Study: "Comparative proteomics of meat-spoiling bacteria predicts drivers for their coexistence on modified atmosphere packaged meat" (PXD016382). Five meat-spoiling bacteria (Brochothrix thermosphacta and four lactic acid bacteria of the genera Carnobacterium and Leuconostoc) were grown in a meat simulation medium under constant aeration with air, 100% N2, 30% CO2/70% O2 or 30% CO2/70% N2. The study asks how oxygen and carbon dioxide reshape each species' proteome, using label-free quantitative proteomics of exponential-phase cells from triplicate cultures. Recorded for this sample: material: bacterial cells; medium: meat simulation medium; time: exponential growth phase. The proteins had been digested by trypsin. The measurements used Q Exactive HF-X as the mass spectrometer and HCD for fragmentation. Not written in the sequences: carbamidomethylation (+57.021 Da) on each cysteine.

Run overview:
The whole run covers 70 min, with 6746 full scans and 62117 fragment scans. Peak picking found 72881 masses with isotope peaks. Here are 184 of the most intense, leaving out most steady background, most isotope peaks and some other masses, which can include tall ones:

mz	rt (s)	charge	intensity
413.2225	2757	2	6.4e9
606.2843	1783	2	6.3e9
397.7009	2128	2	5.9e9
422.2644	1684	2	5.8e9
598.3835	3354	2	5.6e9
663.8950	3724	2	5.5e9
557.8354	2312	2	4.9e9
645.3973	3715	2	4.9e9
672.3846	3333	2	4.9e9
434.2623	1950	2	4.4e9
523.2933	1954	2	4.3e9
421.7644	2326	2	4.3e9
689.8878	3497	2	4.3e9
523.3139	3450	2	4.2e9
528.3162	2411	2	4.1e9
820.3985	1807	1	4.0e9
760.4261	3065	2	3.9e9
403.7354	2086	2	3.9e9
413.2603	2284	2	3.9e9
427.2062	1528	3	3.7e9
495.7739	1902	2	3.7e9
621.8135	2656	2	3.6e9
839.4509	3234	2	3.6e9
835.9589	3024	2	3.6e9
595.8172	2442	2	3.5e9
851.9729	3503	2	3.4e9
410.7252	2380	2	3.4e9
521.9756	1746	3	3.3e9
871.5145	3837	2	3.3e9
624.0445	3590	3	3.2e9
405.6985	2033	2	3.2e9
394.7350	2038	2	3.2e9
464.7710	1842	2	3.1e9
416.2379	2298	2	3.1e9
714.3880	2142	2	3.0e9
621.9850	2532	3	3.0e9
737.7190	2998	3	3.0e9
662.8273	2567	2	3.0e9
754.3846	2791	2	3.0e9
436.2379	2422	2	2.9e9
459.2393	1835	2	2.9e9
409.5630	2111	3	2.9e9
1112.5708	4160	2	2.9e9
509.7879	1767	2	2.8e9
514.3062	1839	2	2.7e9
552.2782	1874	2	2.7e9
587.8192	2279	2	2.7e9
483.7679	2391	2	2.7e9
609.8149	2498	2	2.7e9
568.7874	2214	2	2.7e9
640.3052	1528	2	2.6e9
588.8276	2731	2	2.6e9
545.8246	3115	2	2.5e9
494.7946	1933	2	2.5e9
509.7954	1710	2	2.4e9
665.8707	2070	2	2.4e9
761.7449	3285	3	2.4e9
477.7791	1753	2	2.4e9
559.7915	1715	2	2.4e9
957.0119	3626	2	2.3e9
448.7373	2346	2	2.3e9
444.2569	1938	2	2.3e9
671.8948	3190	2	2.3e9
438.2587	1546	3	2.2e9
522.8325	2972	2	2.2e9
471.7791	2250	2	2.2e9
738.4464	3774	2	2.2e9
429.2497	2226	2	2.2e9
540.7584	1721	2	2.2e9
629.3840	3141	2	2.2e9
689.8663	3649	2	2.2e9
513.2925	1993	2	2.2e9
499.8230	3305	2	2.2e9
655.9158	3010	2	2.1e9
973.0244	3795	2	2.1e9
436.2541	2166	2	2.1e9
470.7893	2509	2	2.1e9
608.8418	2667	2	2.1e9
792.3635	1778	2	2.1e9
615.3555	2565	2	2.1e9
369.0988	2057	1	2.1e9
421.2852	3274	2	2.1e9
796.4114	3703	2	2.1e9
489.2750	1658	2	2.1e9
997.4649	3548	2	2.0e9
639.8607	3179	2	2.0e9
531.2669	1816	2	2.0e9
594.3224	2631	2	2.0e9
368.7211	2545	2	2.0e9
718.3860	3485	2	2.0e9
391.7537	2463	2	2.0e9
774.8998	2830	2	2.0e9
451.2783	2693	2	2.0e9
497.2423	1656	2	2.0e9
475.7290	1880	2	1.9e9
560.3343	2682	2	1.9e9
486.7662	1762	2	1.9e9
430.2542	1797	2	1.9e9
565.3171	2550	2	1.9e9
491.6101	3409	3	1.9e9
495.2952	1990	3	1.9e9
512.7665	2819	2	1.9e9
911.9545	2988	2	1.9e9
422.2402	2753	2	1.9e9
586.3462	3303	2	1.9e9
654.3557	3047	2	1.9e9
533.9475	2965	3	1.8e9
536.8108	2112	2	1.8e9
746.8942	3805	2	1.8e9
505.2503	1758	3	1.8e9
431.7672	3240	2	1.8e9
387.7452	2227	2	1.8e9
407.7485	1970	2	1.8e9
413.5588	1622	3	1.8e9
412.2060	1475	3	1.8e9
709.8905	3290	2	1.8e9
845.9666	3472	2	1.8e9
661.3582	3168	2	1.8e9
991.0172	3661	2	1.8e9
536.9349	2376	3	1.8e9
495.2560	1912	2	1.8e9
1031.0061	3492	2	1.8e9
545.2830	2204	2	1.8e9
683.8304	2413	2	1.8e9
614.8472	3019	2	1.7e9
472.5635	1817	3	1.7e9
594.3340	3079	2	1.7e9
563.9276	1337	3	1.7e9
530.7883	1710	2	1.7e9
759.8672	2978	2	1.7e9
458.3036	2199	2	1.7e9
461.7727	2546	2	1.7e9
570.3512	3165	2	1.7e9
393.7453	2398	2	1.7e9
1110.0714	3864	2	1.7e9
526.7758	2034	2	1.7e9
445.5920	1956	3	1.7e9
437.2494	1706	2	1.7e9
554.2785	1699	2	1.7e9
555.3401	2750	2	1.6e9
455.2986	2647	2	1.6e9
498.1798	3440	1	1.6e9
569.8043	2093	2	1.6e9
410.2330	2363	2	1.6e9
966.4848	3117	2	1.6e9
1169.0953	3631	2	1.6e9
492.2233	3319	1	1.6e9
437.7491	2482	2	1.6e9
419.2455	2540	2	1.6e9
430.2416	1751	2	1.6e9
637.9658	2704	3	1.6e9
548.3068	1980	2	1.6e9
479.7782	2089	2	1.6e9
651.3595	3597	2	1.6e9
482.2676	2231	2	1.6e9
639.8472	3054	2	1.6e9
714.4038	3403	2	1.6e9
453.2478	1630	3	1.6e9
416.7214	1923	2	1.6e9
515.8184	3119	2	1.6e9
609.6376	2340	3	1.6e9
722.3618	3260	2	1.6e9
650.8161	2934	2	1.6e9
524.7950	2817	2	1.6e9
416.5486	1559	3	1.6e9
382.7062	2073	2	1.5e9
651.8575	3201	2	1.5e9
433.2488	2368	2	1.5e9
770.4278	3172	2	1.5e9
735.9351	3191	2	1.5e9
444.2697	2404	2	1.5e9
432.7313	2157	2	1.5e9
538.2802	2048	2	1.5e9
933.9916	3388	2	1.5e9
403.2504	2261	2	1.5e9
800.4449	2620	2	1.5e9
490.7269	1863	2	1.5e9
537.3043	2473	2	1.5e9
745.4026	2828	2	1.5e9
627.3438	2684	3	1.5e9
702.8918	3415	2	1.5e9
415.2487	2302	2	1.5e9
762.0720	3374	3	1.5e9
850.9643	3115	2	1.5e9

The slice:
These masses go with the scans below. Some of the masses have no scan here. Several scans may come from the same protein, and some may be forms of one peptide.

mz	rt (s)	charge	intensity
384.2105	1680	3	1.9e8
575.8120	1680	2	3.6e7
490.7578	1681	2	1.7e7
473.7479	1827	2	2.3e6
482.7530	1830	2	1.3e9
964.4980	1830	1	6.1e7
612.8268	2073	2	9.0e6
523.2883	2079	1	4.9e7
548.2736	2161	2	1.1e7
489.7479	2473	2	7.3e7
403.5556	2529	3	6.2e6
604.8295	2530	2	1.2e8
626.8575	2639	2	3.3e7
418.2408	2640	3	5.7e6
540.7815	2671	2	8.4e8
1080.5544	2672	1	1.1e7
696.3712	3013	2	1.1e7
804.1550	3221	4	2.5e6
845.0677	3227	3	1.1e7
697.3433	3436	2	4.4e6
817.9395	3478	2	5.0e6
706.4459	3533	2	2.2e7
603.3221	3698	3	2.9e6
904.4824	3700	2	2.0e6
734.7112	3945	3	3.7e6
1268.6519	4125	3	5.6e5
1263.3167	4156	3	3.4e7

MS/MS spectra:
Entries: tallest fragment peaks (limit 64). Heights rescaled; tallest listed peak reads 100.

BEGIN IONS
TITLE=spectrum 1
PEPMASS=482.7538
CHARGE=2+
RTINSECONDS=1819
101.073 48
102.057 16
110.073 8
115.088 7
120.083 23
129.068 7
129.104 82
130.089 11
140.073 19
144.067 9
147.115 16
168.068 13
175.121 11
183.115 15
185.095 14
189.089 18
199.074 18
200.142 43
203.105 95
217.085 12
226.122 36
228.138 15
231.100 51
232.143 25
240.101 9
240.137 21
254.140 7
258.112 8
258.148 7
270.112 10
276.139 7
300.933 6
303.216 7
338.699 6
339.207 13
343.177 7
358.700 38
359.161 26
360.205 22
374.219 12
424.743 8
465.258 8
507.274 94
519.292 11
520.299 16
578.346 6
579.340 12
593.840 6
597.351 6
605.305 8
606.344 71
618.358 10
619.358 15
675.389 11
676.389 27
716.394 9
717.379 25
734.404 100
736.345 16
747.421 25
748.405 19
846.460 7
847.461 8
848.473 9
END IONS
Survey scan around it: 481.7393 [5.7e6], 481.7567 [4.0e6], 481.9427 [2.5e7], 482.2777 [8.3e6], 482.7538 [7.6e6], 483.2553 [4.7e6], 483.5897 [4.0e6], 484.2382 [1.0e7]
Best match: TEQVFQGR, 99%
Peak annotations: y1+ +R at 175.121, y2+ +G at 232.143, y3+ +Q at 360.205, y4+ +F at 507.274, y4++ at 254.140, y5+ +V at 606.344, y6+ +Q at 734.404, b2+ +TE at 231.100, b3+ +Q at 359.161, b5+ +VF at 605.305, y3-NH3+ at 343.177, y6-NH3+ at 717.379, a2+ at 203.105, int QV-CO at 200.142, int QV at 228.138, int EQ-H2O at 240.101, int EQ at 258.112, int FQ at 276.139, immonium Q at 101.073, immonium E at 102.057, immonium F at 120.083

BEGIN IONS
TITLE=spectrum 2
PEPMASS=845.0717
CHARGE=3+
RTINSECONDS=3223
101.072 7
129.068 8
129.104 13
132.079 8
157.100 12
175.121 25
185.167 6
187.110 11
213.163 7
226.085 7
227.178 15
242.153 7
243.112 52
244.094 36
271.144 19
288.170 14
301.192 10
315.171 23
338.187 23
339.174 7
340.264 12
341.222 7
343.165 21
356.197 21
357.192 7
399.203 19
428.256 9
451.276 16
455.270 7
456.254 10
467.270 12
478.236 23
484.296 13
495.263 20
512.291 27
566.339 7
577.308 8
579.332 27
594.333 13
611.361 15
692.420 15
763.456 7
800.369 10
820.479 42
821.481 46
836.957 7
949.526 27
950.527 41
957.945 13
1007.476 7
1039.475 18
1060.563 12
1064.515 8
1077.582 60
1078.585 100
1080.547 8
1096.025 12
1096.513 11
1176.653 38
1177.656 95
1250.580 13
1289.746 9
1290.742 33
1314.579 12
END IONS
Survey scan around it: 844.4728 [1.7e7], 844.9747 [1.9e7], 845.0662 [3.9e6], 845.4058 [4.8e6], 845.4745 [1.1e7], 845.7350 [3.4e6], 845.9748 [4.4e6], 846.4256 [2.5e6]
Best match: GADVLYTDVWVSM[Oxidation]GEEDKFAER, 90%
Peak annotations: y1+ +R at 175.121, y11+ at 1314.579, y13++ +WV at 800.369, y16++ +TDV at 957.945, y17++ +Y at 1039.475, y18++ +L at 1096.025, b2+ +GA at 129.068, b3+ +D at 244.094, b4+ +V at 343.165, b5+ +L at 456.254, y3-H2O+ at 357.192, y11-CH4SO+ at 1250.580, y17-CH4SO++ at 1007.476, b3-H2O+ at 226.085, a2+ at 101.072, a4+ at 315.171, a5+ at 428.256
Likely also present: GVNQLVQEGAIQLYR [z=2] - b2+ at 157.100, b3+ at 271.144, y2+ at 338.187, b4+ at 399.203, b5+ at 512.291, y4+ at 579.332, b6+ at 611.361, y5+ at 692.420, y6+ at 763.456, y7+ at 820.479, y8+ at 949.526, y9+ at 1077.582, y10+ at 1176.653, y11+ at 1289.746

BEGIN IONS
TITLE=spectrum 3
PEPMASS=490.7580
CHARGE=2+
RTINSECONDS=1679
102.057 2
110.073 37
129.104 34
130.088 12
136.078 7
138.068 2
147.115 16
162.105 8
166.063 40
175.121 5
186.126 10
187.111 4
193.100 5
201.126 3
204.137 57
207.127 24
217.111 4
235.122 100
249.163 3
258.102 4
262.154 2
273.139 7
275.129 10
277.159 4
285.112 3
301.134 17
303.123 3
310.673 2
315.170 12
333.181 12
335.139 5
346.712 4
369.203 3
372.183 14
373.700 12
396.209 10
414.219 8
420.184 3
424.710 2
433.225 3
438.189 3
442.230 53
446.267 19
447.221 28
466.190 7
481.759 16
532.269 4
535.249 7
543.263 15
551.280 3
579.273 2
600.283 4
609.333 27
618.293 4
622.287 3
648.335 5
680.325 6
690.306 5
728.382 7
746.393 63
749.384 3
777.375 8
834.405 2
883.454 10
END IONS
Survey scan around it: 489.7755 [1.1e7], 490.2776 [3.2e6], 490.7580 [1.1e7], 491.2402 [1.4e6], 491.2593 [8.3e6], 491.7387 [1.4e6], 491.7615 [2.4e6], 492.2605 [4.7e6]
Best match: PHHYLEGK, 99%
Peak annotations: y1+ +K at 147.115, y2+ +G at 204.137, y3+ +E at 333.181, y4+ +L at 446.267, y5+ +Y at 609.333, y6+ +H at 746.393, y6++ at 373.700, y7+ +H at 883.454, y7++ at 442.230, b2+ +PH at 235.122, b3+ +H at 372.183, b4+ +Y at 535.249, b5+ +L at 648.335, b6+ +E at 777.375, b7+ +G at 834.405, y1-H2O+ at 129.104, y1-NH3+ at 130.088, y2-H2O+ at 186.126, y2-NH3+ at 187.111, y3-H2O+ at 315.170, y6-H2O+ at 728.382, y7-H2O++ at 433.225, b2-H2O+ at 217.111, a2+ at 207.127, a6+ at 749.384, int YL-CO at 249.163, int HY-CO at 273.139, int HH at 275.129, int YL at 277.159, int HY at 301.134, int HYL at 414.219, int HYLE at 543.263, int HHYL at 551.280, immonium E at 102.057, immonium H at 110.073, immonium Y at 136.078

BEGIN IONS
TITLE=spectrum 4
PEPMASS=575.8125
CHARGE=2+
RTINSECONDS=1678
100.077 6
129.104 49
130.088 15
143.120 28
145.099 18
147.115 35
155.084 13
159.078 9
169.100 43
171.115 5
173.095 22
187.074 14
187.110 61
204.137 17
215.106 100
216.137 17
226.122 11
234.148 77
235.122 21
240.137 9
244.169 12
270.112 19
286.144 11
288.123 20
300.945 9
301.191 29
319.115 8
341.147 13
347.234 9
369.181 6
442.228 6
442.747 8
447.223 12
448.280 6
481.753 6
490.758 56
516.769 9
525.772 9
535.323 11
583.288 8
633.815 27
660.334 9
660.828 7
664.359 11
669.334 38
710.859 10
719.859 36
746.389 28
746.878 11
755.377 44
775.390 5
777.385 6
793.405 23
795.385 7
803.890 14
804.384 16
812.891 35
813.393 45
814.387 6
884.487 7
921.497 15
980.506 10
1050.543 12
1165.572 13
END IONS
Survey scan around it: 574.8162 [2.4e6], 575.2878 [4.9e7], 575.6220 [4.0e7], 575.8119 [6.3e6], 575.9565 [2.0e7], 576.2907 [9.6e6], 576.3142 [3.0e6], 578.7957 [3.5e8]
Compared with scan 3, this peptide measures about 170.11 Da heavier. The two peak together, so the shorter may have broken off the longer in the ion source. Recurring here: that scan's y1+, y2+, y6+ and y7++.
Best match: GIPHHYLEGK, 99%
Peak annotations: y1+ +K at 147.115, y2+ +G at 204.137, y6+ at 746.389, y7++ +H at 442.228, y8+ +P at 980.506, y8++ at 490.758, b2+ +GI at 171.115, y1-H2O+ at 129.104, y1-NH3+ at 130.088, y2-NH3+ at 187.110, y8-H2O++ at 481.753, a2+ at 143.120

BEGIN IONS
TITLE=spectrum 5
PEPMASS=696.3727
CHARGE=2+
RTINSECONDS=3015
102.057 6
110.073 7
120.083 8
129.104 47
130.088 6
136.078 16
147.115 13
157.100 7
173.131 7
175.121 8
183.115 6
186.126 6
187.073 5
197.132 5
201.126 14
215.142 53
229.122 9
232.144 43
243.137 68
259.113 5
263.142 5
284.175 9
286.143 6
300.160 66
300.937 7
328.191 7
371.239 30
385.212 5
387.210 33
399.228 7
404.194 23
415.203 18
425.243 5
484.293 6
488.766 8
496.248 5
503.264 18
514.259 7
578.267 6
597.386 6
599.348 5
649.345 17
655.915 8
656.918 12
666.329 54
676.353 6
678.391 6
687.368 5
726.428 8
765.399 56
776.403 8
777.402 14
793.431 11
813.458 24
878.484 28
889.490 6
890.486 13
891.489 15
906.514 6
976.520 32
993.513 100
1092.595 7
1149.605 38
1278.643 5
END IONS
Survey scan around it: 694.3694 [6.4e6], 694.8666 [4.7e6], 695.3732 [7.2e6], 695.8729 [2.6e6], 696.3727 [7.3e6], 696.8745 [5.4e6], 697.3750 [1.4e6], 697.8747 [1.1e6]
Best match: LEGVN[Deamidated]LVYVGDGR, 99%
Peak annotations: y1+ +R at 175.121, y2+ +G at 232.144, y4+ +GD at 404.194, y5+ +V at 503.264, y6+ +Y at 666.329, y7+ +V at 765.399, y8+ +L at 878.484, y9+ +N[Deamidated] at 993.513, y11+ +GV at 1149.605, y12+ +E at 1278.643, b2+ +LE at 243.137, b3+ +G at 300.160, b4+ +V at 399.228, b5+ +N[Deamidated] at 514.259, b5-H2O+ at 496.248, a2+ at 215.142, parent-H2O++ at 687.368, int GV-CO at 129.104, int GV at 157.100, int EG at 187.073, int N[Deamidated]L-CO at 201.126, int N[Deamidated]L at 229.122, int VY at 263.142, int EGV at 286.143, int VN[Deamidated]L at 328.191, int GVN[Deamidated]L at 385.212, immonium E at 102.057, immonium Y at 136.078

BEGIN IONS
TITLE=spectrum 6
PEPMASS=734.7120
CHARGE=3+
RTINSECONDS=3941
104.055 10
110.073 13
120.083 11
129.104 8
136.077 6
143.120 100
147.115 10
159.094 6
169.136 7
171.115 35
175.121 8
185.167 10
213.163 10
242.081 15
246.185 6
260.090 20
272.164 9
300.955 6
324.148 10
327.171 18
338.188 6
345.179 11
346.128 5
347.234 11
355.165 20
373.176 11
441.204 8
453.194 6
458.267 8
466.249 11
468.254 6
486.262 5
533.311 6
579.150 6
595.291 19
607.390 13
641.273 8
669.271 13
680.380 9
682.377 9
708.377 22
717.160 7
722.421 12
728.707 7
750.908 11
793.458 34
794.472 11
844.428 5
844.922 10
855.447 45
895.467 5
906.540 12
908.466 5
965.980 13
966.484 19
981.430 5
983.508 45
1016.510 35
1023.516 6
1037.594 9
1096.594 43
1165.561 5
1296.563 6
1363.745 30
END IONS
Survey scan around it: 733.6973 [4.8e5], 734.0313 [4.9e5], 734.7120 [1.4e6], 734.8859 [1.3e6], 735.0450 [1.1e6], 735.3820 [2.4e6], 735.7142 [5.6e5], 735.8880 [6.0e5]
Best match: GLTDEWHPTQMIADFLTVK, 99%
Peak annotations: y1+ +K at 147.115, y2+ +V at 246.185, y3+ +T at 347.234, y5+ +FL at 607.390, y6+ +D at 722.421, y7+ +A at 793.458, y8+ +I at 906.540, y9+ +M at 1037.594, y12+ +PTQ at 1363.745, y12++ at 682.377, y13++ +H at 750.908, y15++ +EW at 908.466, y16++ +D at 965.980, y17++ +T at 1016.510, b2+ +GL at 171.115, b3+ +T at 272.164, y1-H2O+ at 129.104, a2+ at 143.120, parent-H2O+++ at 728.707, int WH at 324.148, int PTQ at 327.171, int TDE at 346.128, int EWH at 453.194, immonium M at 104.055, immonium H at 110.073, immonium F at 120.083, immonium W at 159.094, y16++ isotope at 966.484

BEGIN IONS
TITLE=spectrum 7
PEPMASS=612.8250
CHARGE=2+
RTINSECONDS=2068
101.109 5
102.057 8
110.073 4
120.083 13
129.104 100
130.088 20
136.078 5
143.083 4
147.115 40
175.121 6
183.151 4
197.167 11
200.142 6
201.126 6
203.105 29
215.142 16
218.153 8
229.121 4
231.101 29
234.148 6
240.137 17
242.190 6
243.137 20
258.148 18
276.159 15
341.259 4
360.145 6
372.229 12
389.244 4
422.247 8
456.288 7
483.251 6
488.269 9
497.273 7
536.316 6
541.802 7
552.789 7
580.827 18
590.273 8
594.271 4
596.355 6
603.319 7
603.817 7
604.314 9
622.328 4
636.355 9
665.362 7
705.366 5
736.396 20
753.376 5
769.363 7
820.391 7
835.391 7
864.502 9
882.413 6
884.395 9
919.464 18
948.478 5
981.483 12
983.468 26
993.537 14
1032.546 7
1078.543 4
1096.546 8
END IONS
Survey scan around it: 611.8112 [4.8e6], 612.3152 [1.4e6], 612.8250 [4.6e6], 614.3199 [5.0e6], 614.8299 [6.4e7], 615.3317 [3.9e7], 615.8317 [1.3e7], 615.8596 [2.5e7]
Best match: KIVDM[Oxidation]AEGFAK, 99%
Peak annotations: y1+ +K at 147.115, y2+ +A at 218.153, y4+ +GF at 422.247, y6+ +AE at 622.328, y7+ +M[Oxidation] at 769.363, y8+ +D at 884.395, y9+ +V at 983.468, y10+ +I at 1096.546, b2+ +KI at 242.190, b3+ +V at 341.259, b4+ +D at 456.288, b5+ +M[Oxidation] at 603.319, b10+ at 1078.543, y1-H2O+ at 129.104, y1-NH3+ at 130.088, y2-H2O+ at 200.142, y2-NH3+ at 201.126, y7-CH4SO+ at 705.366, y8-CH4SO+ at 820.391, y9-CH4SO+ at 919.464, y10-CH4SO+ at 1032.546, a1+ at 101.109, parent-CH4SO++ at 580.827, parent-H2O++ at 603.817, parent-NH3++ at 604.314, immonium E at 102.057, immonium F at 120.083

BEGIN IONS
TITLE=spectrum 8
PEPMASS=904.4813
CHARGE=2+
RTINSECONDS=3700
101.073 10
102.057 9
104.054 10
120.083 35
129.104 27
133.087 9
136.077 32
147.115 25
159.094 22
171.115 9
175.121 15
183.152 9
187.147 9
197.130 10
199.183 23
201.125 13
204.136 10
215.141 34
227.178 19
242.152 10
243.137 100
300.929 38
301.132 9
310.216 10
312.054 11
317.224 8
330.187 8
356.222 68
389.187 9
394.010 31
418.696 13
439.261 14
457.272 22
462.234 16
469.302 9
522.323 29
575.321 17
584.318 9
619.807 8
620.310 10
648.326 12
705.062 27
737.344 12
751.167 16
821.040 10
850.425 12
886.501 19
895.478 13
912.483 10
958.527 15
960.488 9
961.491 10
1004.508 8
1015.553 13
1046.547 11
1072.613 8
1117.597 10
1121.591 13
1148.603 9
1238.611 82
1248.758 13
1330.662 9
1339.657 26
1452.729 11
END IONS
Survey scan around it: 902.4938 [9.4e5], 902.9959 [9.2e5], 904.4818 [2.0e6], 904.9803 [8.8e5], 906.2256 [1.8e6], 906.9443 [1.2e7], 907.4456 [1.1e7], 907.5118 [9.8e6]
Best match: IELLTPYQINMDMVK, 99%
Peak annotations: y1+ +K at 147.115, y6+ at 737.344, y7+ +I at 850.425, y10+ +PYQ at 1238.611, y10++ at 619.807, y11+ +T at 1339.657, y12+ +L at 1452.729, b2+ +IE at 243.137, b3+ +L at 356.222, b4+ +L at 469.302, b8+ at 958.527, y1-H2O+ at 129.104, y8-H2O+ at 960.488, a2+ at 215.141, parent-H2O++ at 895.478, int PYQ at 389.187, int ELLT at 457.272, immonium Q at 101.073, immonium E at 102.057, immonium M at 104.054, immonium Y at 136.077, y10++ isotope at 620.310, y8-H2O+ isotope at 961.491

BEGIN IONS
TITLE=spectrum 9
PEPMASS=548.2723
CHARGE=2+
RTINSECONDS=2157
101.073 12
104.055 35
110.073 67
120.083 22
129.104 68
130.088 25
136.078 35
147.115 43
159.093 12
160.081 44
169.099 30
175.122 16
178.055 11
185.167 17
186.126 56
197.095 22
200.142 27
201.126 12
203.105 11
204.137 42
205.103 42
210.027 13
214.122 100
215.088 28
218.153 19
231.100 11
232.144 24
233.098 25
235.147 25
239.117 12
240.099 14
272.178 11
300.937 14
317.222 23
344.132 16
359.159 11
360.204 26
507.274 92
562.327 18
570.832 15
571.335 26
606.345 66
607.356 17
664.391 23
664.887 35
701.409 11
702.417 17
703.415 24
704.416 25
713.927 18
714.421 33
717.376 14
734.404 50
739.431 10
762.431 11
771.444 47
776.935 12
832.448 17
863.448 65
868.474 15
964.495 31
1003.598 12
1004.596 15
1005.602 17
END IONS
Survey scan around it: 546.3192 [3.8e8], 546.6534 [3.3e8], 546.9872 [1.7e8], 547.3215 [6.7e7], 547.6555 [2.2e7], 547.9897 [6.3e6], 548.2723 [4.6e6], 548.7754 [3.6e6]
Compared with scan 1, the neutral mass is about 131.04 Da heavier. Recurring here: scan 1's y1+, y2+, y3+, y4+, y5+ and y6+.
Best match: MTEQVFQGR, 99%
Peak annotations: y1+ +R at 175.122, y2+ +G at 232.144, y3+ +Q at 360.204, y4+ +F at 507.274, y5+ +V at 606.345, y6+ +Q at 734.404, y7+ +E at 863.448, y8+ +T at 964.495, b2+ +MT at 233.098, y6-NH3+ at 717.376, b2-H2O+ at 215.088, b3-H2O+ at 344.132, a2+ at 205.103, int TEQ at 359.159, immonium Q at 101.073, immonium M at 104.055, immonium F at 120.083

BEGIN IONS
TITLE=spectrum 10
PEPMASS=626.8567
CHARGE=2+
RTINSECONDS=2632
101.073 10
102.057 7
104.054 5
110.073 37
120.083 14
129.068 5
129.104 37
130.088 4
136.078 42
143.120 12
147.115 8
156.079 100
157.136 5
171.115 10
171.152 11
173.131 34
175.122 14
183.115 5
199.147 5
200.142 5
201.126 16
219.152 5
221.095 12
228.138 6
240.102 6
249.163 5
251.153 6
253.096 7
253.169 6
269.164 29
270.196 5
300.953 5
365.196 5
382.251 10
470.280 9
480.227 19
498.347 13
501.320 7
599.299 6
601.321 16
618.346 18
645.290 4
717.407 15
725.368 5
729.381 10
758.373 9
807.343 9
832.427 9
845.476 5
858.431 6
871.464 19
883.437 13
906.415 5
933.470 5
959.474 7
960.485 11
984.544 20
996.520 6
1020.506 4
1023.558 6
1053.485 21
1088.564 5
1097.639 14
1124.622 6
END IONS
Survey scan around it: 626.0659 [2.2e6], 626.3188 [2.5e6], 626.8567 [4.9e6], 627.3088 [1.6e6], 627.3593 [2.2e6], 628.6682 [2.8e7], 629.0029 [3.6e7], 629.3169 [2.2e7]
Best match: KTGNEDLIILH, 99%
Peak annotations: y1+ +H at 156.079, y2+ +L at 269.164, y3+ +I at 382.251, y9+ at 1023.558, y10+ +T at 1124.622, b6+ at 645.290, b7+ +L at 758.373, b8+ +I at 871.464, b9+ +I at 984.544, b10+ +L at 1097.639, y2-H2O+ at 251.153, parent-NH3++ at 618.346, immonium E at 102.057, immonium H at 110.073

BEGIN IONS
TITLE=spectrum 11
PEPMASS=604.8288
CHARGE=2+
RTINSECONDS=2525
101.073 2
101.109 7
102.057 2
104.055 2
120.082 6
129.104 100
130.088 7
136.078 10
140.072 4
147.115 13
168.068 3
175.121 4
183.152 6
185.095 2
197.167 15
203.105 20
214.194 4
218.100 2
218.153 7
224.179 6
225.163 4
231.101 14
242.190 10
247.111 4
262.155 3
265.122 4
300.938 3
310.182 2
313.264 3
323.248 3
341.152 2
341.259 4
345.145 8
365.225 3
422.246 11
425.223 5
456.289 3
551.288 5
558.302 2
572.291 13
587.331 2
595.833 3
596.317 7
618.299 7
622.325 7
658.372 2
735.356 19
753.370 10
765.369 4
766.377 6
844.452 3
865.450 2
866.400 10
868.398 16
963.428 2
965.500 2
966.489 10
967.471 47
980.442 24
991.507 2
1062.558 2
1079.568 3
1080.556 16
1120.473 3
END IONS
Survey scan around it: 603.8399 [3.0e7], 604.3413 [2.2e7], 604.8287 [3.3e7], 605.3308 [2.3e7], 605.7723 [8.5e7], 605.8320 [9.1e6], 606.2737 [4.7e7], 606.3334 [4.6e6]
Compared with scan 7, this peptide measures about 15.99 Da lighter. Shared peaks include scan 7's b2+, b3+, b4+, y1+, y2+, y4+ and y6+. Shifted by that mass: scan 7's b5+ to 587.331, y7+ to 753.370, y8+ to 868.398, y9+ to 967.471, y10+ to 1080.556.
Best match: KIVDMAEGFAK, 99%
Peak annotations: y1+ +K at 147.115, y2+ +A at 218.153, y3+ +F at 365.225, y4+ +G at 422.246, y5+ +E at 551.288, y6+ +A at 622.325, y7+ +M at 753.370, y8+ +D at 868.398, y9+ +V at 967.471, y10+ +I at 1080.556, b2+ +KI at 242.190, b3+ +V at 341.259, b4+ +D at 456.289, b5+ +M at 587.331, b6+ +A at 658.372, b9+ +EGF at 991.507, y1-H2O+ at 129.104, y1-NH3+ at 130.088, y7-H2O+ at 735.356, b2-H2O+ at 224.179, b2-NH3+ at 225.163, b3-H2O+ at 323.248, a1+ at 101.109, a2+ at 214.194, a3+ at 313.264, parent-NH3++ at 596.317, immonium E at 102.057, immonium M at 104.055, immonium F at 120.082

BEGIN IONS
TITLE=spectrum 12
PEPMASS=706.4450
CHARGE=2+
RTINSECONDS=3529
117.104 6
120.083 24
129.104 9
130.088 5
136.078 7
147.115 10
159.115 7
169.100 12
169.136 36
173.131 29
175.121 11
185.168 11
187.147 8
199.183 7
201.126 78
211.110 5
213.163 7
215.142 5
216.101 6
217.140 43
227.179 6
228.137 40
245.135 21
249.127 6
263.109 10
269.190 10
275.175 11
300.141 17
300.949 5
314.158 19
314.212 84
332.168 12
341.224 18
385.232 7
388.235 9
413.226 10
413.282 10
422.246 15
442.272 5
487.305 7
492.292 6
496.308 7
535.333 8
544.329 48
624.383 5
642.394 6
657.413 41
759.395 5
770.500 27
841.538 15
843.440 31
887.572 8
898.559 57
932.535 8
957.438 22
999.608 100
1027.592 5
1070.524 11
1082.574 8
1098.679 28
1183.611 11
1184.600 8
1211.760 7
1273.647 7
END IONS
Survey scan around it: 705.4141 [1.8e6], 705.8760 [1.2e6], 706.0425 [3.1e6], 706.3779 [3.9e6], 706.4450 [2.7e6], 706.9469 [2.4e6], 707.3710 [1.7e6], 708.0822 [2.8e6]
Best match: SLLVTGAILGVNVR, 99%
Peak annotations: y1+ +R at 175.121, y3+ +NV at 388.235, y4+ +V at 487.305, y5+ +G at 544.329, y6+ +L at 657.413, y7+ +I at 770.500, y8+ +A at 841.538, y9+ +G at 898.559, y10+ +T at 999.608, y11+ +V at 1098.679, y12+ +L at 1211.760, b2+ +SL at 201.126, b3+ +L at 314.212, b4+ +V at 413.282, b7+ +TGA at 642.394, b7-H2O+ at 624.383, a2+ at 173.131, int LV-CO at 185.168, int LL-CO at 199.183, int LV at 213.163, int LL at 227.179

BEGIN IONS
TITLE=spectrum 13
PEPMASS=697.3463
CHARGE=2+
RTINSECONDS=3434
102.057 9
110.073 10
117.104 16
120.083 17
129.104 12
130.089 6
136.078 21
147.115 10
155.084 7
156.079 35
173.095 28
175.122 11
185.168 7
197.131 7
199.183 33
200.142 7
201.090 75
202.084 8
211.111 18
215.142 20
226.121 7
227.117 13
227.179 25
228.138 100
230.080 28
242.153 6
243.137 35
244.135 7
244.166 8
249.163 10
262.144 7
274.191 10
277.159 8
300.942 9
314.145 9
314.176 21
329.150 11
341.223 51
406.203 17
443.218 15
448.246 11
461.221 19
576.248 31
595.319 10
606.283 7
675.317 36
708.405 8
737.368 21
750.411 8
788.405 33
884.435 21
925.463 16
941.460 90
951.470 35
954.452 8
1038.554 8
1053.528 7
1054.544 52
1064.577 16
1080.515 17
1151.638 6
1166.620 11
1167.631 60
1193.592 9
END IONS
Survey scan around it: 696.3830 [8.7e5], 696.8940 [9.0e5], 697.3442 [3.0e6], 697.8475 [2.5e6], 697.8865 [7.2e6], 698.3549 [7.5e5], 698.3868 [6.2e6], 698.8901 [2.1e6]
Best match: AELEYLVDFSAH, 99%
Peak annotations: y1+ +H at 156.079, y2+ +A at 227.117, y3+ +S at 314.145, y4+ +F at 461.221, y5+ +D at 576.248, y6+ +V at 675.317, y7+ +L at 788.405, y8+ +Y at 951.470, y9+ +E at 1080.515, y10+ +L at 1193.592, b2+ +AE at 201.090, b3+ +L at 314.176, b4+ +E at 443.218, b5+ +Y at 606.283, a2+ at 173.095, int LEY at 406.203, immonium E at 102.057, immonium H at 110.073, immonium F at 120.083, immonium Y at 136.078

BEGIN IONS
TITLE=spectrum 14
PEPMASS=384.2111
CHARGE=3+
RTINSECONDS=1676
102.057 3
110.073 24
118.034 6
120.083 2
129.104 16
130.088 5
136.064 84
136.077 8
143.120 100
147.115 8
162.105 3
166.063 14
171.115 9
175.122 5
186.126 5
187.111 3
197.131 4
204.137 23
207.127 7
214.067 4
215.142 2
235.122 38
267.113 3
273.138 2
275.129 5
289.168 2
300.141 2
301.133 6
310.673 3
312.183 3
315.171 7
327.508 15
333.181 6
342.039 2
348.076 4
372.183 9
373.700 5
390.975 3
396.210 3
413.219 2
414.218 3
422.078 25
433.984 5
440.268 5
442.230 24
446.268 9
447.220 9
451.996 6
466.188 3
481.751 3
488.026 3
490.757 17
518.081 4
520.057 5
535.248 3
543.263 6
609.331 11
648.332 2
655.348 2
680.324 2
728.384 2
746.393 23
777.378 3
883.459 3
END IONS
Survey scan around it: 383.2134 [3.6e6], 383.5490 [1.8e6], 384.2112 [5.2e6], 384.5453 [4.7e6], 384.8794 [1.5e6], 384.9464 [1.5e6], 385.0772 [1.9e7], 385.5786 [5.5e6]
Same neutral mass as scan 4, at another charge and at about the same time. Recurring here: scan 4's b2+, y1+, y2+, y6+, y7++ and y8++.
Best match: GIPHHYLEGK, 99%
Peak annotations: y1+ +K at 147.115, y2+ +G at 204.137, y3+ +E at 333.181, y4+ +L at 446.268, y5+ +Y at 609.331, y6+ +H at 746.393, y6++ at 373.700, y7+ +H at 883.459, y7++ at 442.230, y8++ +P at 490.757, y8+++ at 327.508, b2+ +GI at 171.115, y1-H2O+ at 129.104, y1-NH3+ at 130.088, y2-H2O+ at 186.126, y2-NH3+ at 187.111, y3-H2O+ at 315.171, y6-H2O+ at 728.384, y8-H2O++ at 481.751, a2+ at 143.120, int PH-CO at 207.127, int PH at 235.122, int HY-CO at 273.138, int HH at 275.129, int HY at 301.133, int PHH at 372.183, int HYL at 414.218, int PHHY at 535.248, int HYLE at 543.263, int PHHYL at 648.332, int PHHYLE at 777.378, immonium E at 102.057, immonium H at 110.073, immonium Y at 136.077

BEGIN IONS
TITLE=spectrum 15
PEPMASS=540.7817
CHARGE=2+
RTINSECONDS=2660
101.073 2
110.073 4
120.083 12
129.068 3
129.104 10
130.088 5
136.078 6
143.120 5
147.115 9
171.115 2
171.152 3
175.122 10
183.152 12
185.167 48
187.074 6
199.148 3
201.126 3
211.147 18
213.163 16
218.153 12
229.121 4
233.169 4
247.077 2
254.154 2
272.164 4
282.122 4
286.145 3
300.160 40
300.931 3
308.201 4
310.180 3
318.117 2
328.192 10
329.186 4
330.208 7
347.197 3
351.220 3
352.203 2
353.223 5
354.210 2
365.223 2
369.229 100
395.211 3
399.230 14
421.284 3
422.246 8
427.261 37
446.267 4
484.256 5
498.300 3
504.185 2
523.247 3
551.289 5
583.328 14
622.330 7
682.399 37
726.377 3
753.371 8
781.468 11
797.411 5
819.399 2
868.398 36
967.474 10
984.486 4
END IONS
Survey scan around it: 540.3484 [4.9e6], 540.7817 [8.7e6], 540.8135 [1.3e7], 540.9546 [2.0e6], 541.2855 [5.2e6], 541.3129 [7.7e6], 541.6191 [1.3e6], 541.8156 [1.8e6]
Relative to scan 11, the neutral mass is about 128.09 Da lighter. Shared peaks include that scan's y2+, y3+, y4+, y5+, y6+, y7+, y8+ and y9+. Shifted by that mass: scan 11's b3+ to 213.163 (b2+ here), b4+ to 328.192 (b3+ here).
Best match: IVDMAEGFAK, 99%
Peak annotations: y1+ +K at 147.115, y2+ +A at 218.153, y3+ +F at 365.223, y4+ +G at 422.246, y5+ +E at 551.289, y6+ +A at 622.330, y7+ +M at 753.371, y8+ +D at 868.398, y9+ +V at 967.474, b2+ +IV at 213.163, b3+ +D at 328.192, y1-H2O+ at 129.104, y1-NH3+ at 130.088, y2-NH3+ at 201.126, b3-H2O+ at 310.180, a2+ at 185.167, int DMA at 318.117, immonium F at 120.083

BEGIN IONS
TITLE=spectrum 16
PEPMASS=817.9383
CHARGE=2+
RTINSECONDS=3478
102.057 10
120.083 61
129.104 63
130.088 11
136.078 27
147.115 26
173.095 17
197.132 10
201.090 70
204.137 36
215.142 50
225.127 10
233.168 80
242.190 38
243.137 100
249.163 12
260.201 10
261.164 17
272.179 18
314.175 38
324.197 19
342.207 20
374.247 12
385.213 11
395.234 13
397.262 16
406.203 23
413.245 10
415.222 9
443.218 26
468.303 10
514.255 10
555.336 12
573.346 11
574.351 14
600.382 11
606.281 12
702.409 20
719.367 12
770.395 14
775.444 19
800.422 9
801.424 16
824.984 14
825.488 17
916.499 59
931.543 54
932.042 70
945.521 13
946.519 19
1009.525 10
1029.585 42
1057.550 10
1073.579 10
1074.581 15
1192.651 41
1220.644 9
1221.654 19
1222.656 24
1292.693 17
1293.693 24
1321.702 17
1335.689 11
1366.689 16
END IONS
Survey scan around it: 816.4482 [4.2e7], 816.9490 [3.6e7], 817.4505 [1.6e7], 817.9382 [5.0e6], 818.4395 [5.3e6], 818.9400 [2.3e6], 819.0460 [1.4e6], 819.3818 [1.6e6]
Compared with scan 13, the neutral mass is about 241.18 Da heavier. The peaks in common include that scan's b2+, b3+, b4+ and b5+. Moved by the same mass: scan 13's y1+ to 397.262 (y3+ here), y2+ to 468.303 (y4+ here), y3+ to 555.336 (y5+ here), y4+ to 702.409 (y6+ here), y6+ to 916.499 (y8+ here).
Best match: AELEYLVDFSAHLK, 99%
Peak annotations: y1+ +K at 147.115, y2+ +L at 260.201, y3+ +H at 397.262, y4+ +A at 468.303, y5+ +S at 555.336, y6+ +F at 702.409, y8+ +VD at 916.499, y9+ +L at 1029.585, y10+ +Y at 1192.651, y11+ +E at 1321.702, b2+ +AE at 201.090, b3+ +L at 314.175, b4+ +E at 443.218, b5+ +Y at 606.281, b6+ +L at 719.367, y1-H2O+ at 129.104, y1-NH3+ at 130.088, y2-H2O+ at 242.190, b7-H2O+ at 800.422, a2+ at 173.095, a4+ at 415.222, int LEY at 406.203, immonium E at 102.057, immonium F at 120.083, immonium Y at 136.078

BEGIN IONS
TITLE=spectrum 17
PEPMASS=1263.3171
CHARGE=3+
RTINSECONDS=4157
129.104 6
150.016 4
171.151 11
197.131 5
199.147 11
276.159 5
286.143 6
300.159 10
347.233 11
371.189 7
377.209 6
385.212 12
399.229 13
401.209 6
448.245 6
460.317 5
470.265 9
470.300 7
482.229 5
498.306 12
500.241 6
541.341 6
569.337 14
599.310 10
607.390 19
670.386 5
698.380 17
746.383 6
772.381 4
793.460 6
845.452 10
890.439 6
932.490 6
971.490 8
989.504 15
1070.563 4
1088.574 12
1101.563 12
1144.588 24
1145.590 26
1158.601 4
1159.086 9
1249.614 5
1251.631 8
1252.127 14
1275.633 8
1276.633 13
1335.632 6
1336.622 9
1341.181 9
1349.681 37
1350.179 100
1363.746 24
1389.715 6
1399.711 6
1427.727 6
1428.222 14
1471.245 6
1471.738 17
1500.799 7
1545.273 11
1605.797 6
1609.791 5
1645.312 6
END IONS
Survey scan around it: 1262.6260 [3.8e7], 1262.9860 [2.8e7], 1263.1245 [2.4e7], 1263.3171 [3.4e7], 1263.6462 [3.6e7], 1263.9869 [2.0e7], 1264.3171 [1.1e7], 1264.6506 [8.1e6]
Best match: VVEGLAEFSGVPVWN[Deamidated]GLTDEWHPTQMIADFLTVK at M+1, 90%
Peak annotations: y3+ +TVK at 347.233, y4+ +L at 460.317, y5+ +F at 607.390, y7+ +AD at 793.460, y12+ at 1363.746, y13+ +H at 1500.799, y19++ at 1101.563, y20++ +N[Deamidated] at 1159.086, y21++ +W at 1252.127, y23++ +PV at 1350.179, y24++ +V at 1399.711, y25++ +G at 1428.222, y26++ +S at 1471.738, y27++ +F at 1545.273, y28++ +E at 1609.791, y29++ +A at 1645.312, b2+ +VV at 199.147, b4+ +EG at 385.212, b6+ +LA at 569.337, b7+ +E at 698.380, b8+ +F at 845.452, b9+ +S at 932.490, b10+ +G at 989.504, b11+ +V at 1088.574, y1-H2O+ at 129.104, y23-H2O++ at 1341.181, b10-H2O+ at 971.490, b11-H2O+ at 1070.563, a2+ at 171.151, a6+ at 541.341, a7+ at 670.386, int VP at 197.131, int VEG at 286.143, int EGL at 300.159, int VEGL at 399.229

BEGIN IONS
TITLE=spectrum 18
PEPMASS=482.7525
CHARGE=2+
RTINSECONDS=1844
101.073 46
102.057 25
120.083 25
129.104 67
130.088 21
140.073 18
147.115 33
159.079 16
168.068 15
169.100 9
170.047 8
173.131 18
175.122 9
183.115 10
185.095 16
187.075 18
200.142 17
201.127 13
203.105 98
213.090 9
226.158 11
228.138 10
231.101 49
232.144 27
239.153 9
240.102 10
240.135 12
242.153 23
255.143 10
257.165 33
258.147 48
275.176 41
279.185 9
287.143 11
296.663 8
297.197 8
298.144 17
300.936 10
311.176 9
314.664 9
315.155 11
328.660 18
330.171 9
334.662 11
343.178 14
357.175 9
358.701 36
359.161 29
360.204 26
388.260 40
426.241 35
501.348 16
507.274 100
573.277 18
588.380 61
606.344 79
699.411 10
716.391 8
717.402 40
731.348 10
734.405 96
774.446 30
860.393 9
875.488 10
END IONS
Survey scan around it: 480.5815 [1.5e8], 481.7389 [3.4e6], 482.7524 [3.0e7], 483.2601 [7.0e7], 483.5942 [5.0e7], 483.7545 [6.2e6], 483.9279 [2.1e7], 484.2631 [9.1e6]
The same precursor as scan 1 and at about the same time. The peaks in common include scan 1's b2+, b3+, y1+, y2+, y3+, y4+, y5+ and y6+.
Best match: TEQVFQGR, 99%
Peak annotations: y1+ +R at 175.122, y2+ +G at 232.144, y3+ +Q at 360.204, y4+ +F at 507.274, y5+ +V at 606.344, y6+ +Q at 734.405, b2+ +TE at 231.101, b3+ +Q at 359.161, y3-NH3+ at 343.178, b2-H2O+ at 213.090, a2+ at 203.105, immonium Q at 101.073, immonium E at 102.057, immonium F at 120.083
Likely also present: KPAEM[Oxidation]TGESLIQK [z=3] - y1+ at 147.115, b2+ at 226.158, y2+ at 275.176, b3+ at 297.197, y3+ at 388.260, b4+ at 426.241, y4+ at 501.348, b5+ at 573.277, y5+ at 588.380, b7+ at 731.348, y7+ at 774.446, b8+ at 860.393

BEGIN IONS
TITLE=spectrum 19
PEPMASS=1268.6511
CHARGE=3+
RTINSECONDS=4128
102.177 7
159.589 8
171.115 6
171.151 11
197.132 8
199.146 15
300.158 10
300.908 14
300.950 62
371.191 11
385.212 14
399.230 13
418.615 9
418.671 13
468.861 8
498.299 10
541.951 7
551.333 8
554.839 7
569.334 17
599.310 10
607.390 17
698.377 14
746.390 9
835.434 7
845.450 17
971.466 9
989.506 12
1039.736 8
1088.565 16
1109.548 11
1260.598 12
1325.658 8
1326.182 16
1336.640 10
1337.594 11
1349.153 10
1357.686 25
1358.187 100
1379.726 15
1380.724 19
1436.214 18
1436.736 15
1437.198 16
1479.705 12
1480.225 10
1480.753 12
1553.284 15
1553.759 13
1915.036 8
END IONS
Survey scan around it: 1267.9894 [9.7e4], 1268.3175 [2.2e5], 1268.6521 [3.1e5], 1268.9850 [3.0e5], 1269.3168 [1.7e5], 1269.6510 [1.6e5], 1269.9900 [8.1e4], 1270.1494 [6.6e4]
Best match: VVEGLAEFSGVPVWN[Deamidated]GLTDEWHPTQM[Oxidation]IADFLTVK at M+1, 85%; alternatively other, 15%
Peak annotations: y5+ at 607.390, y12+ at 1379.726, y19++ at 1109.548, y23++ at 1358.187, y25++ +GV at 1436.214, y27++ +FS at 1553.284, b2+ +VV at 199.146, b4+ +EG at 385.212, b5+ +L at 498.299, b6+ +A at 569.334, b7+ +E at 698.377, b8+ +F at 845.450, b10+ +SG at 989.506, b11+ +V at 1088.565, y23-H2O++ at 1349.153, b6-H2O+ at 551.333, a2+ at 171.151, int EGL at 300.158, int VEGL at 399.230, y12+ isotope at 1380.724

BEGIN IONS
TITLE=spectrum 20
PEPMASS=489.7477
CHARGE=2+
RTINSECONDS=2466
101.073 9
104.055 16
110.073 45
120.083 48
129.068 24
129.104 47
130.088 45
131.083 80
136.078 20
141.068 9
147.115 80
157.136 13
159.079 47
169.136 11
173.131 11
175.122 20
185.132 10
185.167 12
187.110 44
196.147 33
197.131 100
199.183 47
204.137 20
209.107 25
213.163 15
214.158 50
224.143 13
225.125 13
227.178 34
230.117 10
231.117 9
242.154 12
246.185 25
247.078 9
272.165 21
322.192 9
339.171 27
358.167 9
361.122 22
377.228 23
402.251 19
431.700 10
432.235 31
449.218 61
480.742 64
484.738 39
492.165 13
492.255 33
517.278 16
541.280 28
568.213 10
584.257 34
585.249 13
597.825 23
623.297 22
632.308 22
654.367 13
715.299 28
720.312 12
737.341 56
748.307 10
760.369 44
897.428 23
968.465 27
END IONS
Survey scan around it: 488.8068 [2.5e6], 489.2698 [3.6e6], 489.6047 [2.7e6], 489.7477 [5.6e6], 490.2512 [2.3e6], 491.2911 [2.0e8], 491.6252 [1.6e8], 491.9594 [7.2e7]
Best match: QINMDMVK, 99%
Peak annotations: y1+ +K at 147.115, y2+ +V at 246.185, y3+ +M at 377.228, y4+ +D at 492.255, y5+ +M at 623.297, y6+ +N at 737.341, b2+ +QI at 242.154, y1-H2O+ at 129.104, y1-NH3+ at 130.088, y6-NH3+ at 720.312, b2-H2O+ at 224.143, b2-NH3+ at 225.125, b3-NH3+ at 339.171, b5-H2O+ at 584.257, b6-H2O+ at 715.299, a1+ at 101.073, a2+ at 214.158, parent-H2O++ at 480.742, int NMD at 361.122, int NMDM at 492.165, immonium M at 104.055

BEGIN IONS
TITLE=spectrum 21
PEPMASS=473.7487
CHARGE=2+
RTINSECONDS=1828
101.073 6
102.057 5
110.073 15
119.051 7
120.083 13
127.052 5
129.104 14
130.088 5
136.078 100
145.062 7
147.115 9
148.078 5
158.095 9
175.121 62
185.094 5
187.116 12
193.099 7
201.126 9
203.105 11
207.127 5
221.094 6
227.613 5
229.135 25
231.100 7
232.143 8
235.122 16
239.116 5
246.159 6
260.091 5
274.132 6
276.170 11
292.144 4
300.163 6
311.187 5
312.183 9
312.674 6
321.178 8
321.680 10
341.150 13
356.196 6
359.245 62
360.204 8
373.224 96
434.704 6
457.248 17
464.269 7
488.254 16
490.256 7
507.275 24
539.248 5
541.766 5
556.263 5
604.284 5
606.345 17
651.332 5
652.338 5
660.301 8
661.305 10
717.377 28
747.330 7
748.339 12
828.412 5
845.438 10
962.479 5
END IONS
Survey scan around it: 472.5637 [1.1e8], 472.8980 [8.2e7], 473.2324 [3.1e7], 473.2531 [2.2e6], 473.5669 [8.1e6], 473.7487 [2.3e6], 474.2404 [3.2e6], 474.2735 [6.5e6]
Relative to scan 18, the neutral mass is about 18.01 Da lighter. Recurring here: scan 18's y1+, y2+, y3+, y4+ and y5+. Shifted by that mass: scan 18's b3+ to 341.150.
Best match: TE[Dehydrated]QVFQGR, 70%; alternatively T[Dehydrated]EQVFQGR, 15%
Peak annotations, taking the likeliest candidate: y1+ +R at 175.121, y2+ +G at 232.143, y3+ +Q at 360.204, y4+ +F at 507.275, y5+ +V at 606.345, y7+ +E[Dehydrated]Q at 845.438, b3+ +TE[Dehydrated]Q at 341.150, y1-NH3+ at 158.095, y6-NH3+ at 717.377, y7-NH3+ at 828.412, a2+ at 185.094, immonium Q at 101.073, immonium F at 120.083

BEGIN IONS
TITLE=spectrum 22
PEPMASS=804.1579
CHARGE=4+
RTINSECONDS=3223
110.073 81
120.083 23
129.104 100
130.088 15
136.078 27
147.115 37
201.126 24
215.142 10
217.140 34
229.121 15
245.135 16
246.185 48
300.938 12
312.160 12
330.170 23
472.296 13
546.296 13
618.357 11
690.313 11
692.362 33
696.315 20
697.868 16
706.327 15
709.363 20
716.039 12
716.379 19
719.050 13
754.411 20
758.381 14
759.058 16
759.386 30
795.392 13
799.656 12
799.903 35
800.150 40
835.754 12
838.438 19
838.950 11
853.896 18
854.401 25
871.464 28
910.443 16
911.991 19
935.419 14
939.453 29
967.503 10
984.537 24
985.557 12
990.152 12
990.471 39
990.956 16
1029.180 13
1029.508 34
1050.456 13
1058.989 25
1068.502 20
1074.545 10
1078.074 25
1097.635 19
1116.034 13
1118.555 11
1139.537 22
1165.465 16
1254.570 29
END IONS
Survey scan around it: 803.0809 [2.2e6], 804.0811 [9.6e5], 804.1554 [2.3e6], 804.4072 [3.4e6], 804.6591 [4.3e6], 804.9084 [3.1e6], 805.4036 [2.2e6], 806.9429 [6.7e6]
Against scan 10, this peptide measures about 1960.90 Da heavier. Shared peaks include that scan's b7+, b8+, b9+ and b10+.
Best match: KTGNEDLIILHCLPAFHDAETEYGQDVK, 99%
Peak annotations: y1+ +K at 147.115, y2+ +V at 246.185, y5+ +GQD at 546.296, y6+ +Y at 709.363, y8+ +TE at 939.453, y9+ +E at 1068.502, y10+ +A at 1139.537, y11+ +D at 1254.570, y12++ +H at 696.315, y15++ +PAF at 853.896, y16++ +L at 910.443, y18++ +HC at 1058.989, y18+++ at 706.327, y27+++ at 1029.180, b7+ at 758.381, b8+ +I at 871.464, b9+ +I at 984.537, b10+ +L at 1097.635, b12++ +HC at 697.868, b13++ +L at 754.411, b16++ +PAF at 911.991, b18+++ +HD at 692.362, b19+++ +A at 716.039, b20+++ +E at 759.058, b22+++ +TE at 835.754, b26+++ at 990.152, y1-H2O+ at 129.104, y1-NH3+ at 130.088, parent-H2O++++ at 799.656, parent-NH3++++ at 799.903, int DL-CO at 201.126, int DL at 229.121, immonium H at 110.073, immonium F at 120.083, immonium Y at 136.078, b19+++ isotope at 716.379, b20+++ isotope at 759.386, parent-NH3++++ isotope at 800.150, y15++ isotope at 854.401, y27+++ isotope at 1029.508

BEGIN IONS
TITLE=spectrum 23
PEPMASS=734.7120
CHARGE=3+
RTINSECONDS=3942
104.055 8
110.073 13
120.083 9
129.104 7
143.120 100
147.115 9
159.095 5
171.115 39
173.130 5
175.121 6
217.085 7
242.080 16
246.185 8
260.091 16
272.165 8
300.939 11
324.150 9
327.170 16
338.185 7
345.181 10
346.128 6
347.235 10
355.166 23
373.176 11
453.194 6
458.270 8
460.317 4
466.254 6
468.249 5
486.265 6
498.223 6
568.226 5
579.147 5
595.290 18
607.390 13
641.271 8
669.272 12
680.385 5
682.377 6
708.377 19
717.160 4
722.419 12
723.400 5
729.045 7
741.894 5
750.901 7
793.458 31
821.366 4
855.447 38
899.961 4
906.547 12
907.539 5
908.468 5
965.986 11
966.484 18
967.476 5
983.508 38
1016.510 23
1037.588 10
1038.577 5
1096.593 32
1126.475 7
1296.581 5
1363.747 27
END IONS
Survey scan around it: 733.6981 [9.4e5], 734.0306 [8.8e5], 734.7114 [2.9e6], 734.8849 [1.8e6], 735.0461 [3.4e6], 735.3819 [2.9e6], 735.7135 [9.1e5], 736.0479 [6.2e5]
The same precursor as scan 6 and at about the same time. Recurring here: scan 6's y8+, y9+, y12+, y12++, y13++, y15++, y16++ and y17++.
Best match: GLTDEWHPTQMIADFLTVK, 99%
Peak annotations: y1+ +K at 147.115, y2+ +V at 246.185, y3+ +T at 347.235, y4+ +L at 460.317, y5+ +F at 607.390, y6+ +D at 722.419, y7+ +A at 793.458, y8+ +I at 906.547, y9+ +M at 1037.588, y12+ +PTQ at 1363.747, y12++ at 682.377, y13++ +H at 750.901, y15++ +EW at 908.468, y16++ +D at 965.986, y17++ +T at 1016.510, b2+ +GL at 171.115, b3+ +T at 272.165, b11+ at 1296.581, y1-H2O+ at 129.104, y15-NH3++ at 899.961, b5-H2O+ at 498.223, b7-H2O+ at 821.366, a2+ at 143.120, int TD at 217.085, int WH at 324.150, int PTQ at 327.170, int TDE at 346.128, int EWH at 453.194, int DEWH at 568.226, immonium M at 104.055, immonium H at 110.073, immonium F at 120.083, immonium W at 159.095, y16++ isotope at 966.484

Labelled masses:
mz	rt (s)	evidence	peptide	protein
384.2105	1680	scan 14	GIPHHYLEGK	argF
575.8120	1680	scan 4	GIPHHYLEGK	argF
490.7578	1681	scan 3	PHHYLEGK	argF
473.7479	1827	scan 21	TE[Dehydrated]QVFQGR (site uncertain)	argF
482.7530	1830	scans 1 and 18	TEQVFQGR	argF
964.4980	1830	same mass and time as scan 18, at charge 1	TEQVFQGR	argF
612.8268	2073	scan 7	KIVDM[Oxidation]AEGFAK	argF
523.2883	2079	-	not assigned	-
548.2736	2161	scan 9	MTEQVFQGR	argF
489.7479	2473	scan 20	QINMDMVK	argF
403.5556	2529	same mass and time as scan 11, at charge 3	KIVDMAEGFAK	argF
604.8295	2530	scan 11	KIVDMAEGFAK	argF
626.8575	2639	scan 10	KTGNEDLIILH	argF
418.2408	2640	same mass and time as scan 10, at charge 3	KTGNEDLIILH	argF
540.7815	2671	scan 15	IVDMAEGFAK	argF
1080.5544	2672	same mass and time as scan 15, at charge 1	IVDMAEGFAK	argF
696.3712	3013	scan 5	LEGVN[Deamidated]LVYVGDGR	argF
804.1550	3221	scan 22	KTGNEDLIILHCLPAFHDAETEYGQDVK	argF
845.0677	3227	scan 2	GADVLYTDVWVSM[Oxidation]GEEDKFAER	argF
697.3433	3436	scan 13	AELEYLVDFSAH	argF
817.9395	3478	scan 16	AELEYLVDFSAHLK	argF
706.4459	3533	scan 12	SLLVTGAILGVNVR	argF
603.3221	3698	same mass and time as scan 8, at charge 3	IELLTPYQINMDMVK	argF
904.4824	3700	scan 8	IELLTPYQINMDMVK	argF
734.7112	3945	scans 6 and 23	GLTDEWHPTQMIADFLTVK	argF
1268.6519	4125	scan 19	VVEGLAEFSGVPVWN[Deamidated]GLTDEWHPTQM[Oxidation]IADFLTVK at M+1	argF
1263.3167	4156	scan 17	VVEGLAEFSGVPVWN[Deamidated]GLTDEWHPTQMIADFLTVK at M+1	argF

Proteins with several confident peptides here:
- Scans 1, 2, 3, 4, 5, 6, 7, 8, 9, 10, 11, 12, 13, 14, 15, 16, 17, 18, 19, 20, 21, 22 and 23: 17 peptides of Ornithine carbamoyltransferase (argF, A0AAW8R9Z6). These scans cover residues 1-9, 20-33, 39-48, 115-148, 154-166, 172-185, 197-207 and 225-289 of its 338 residues.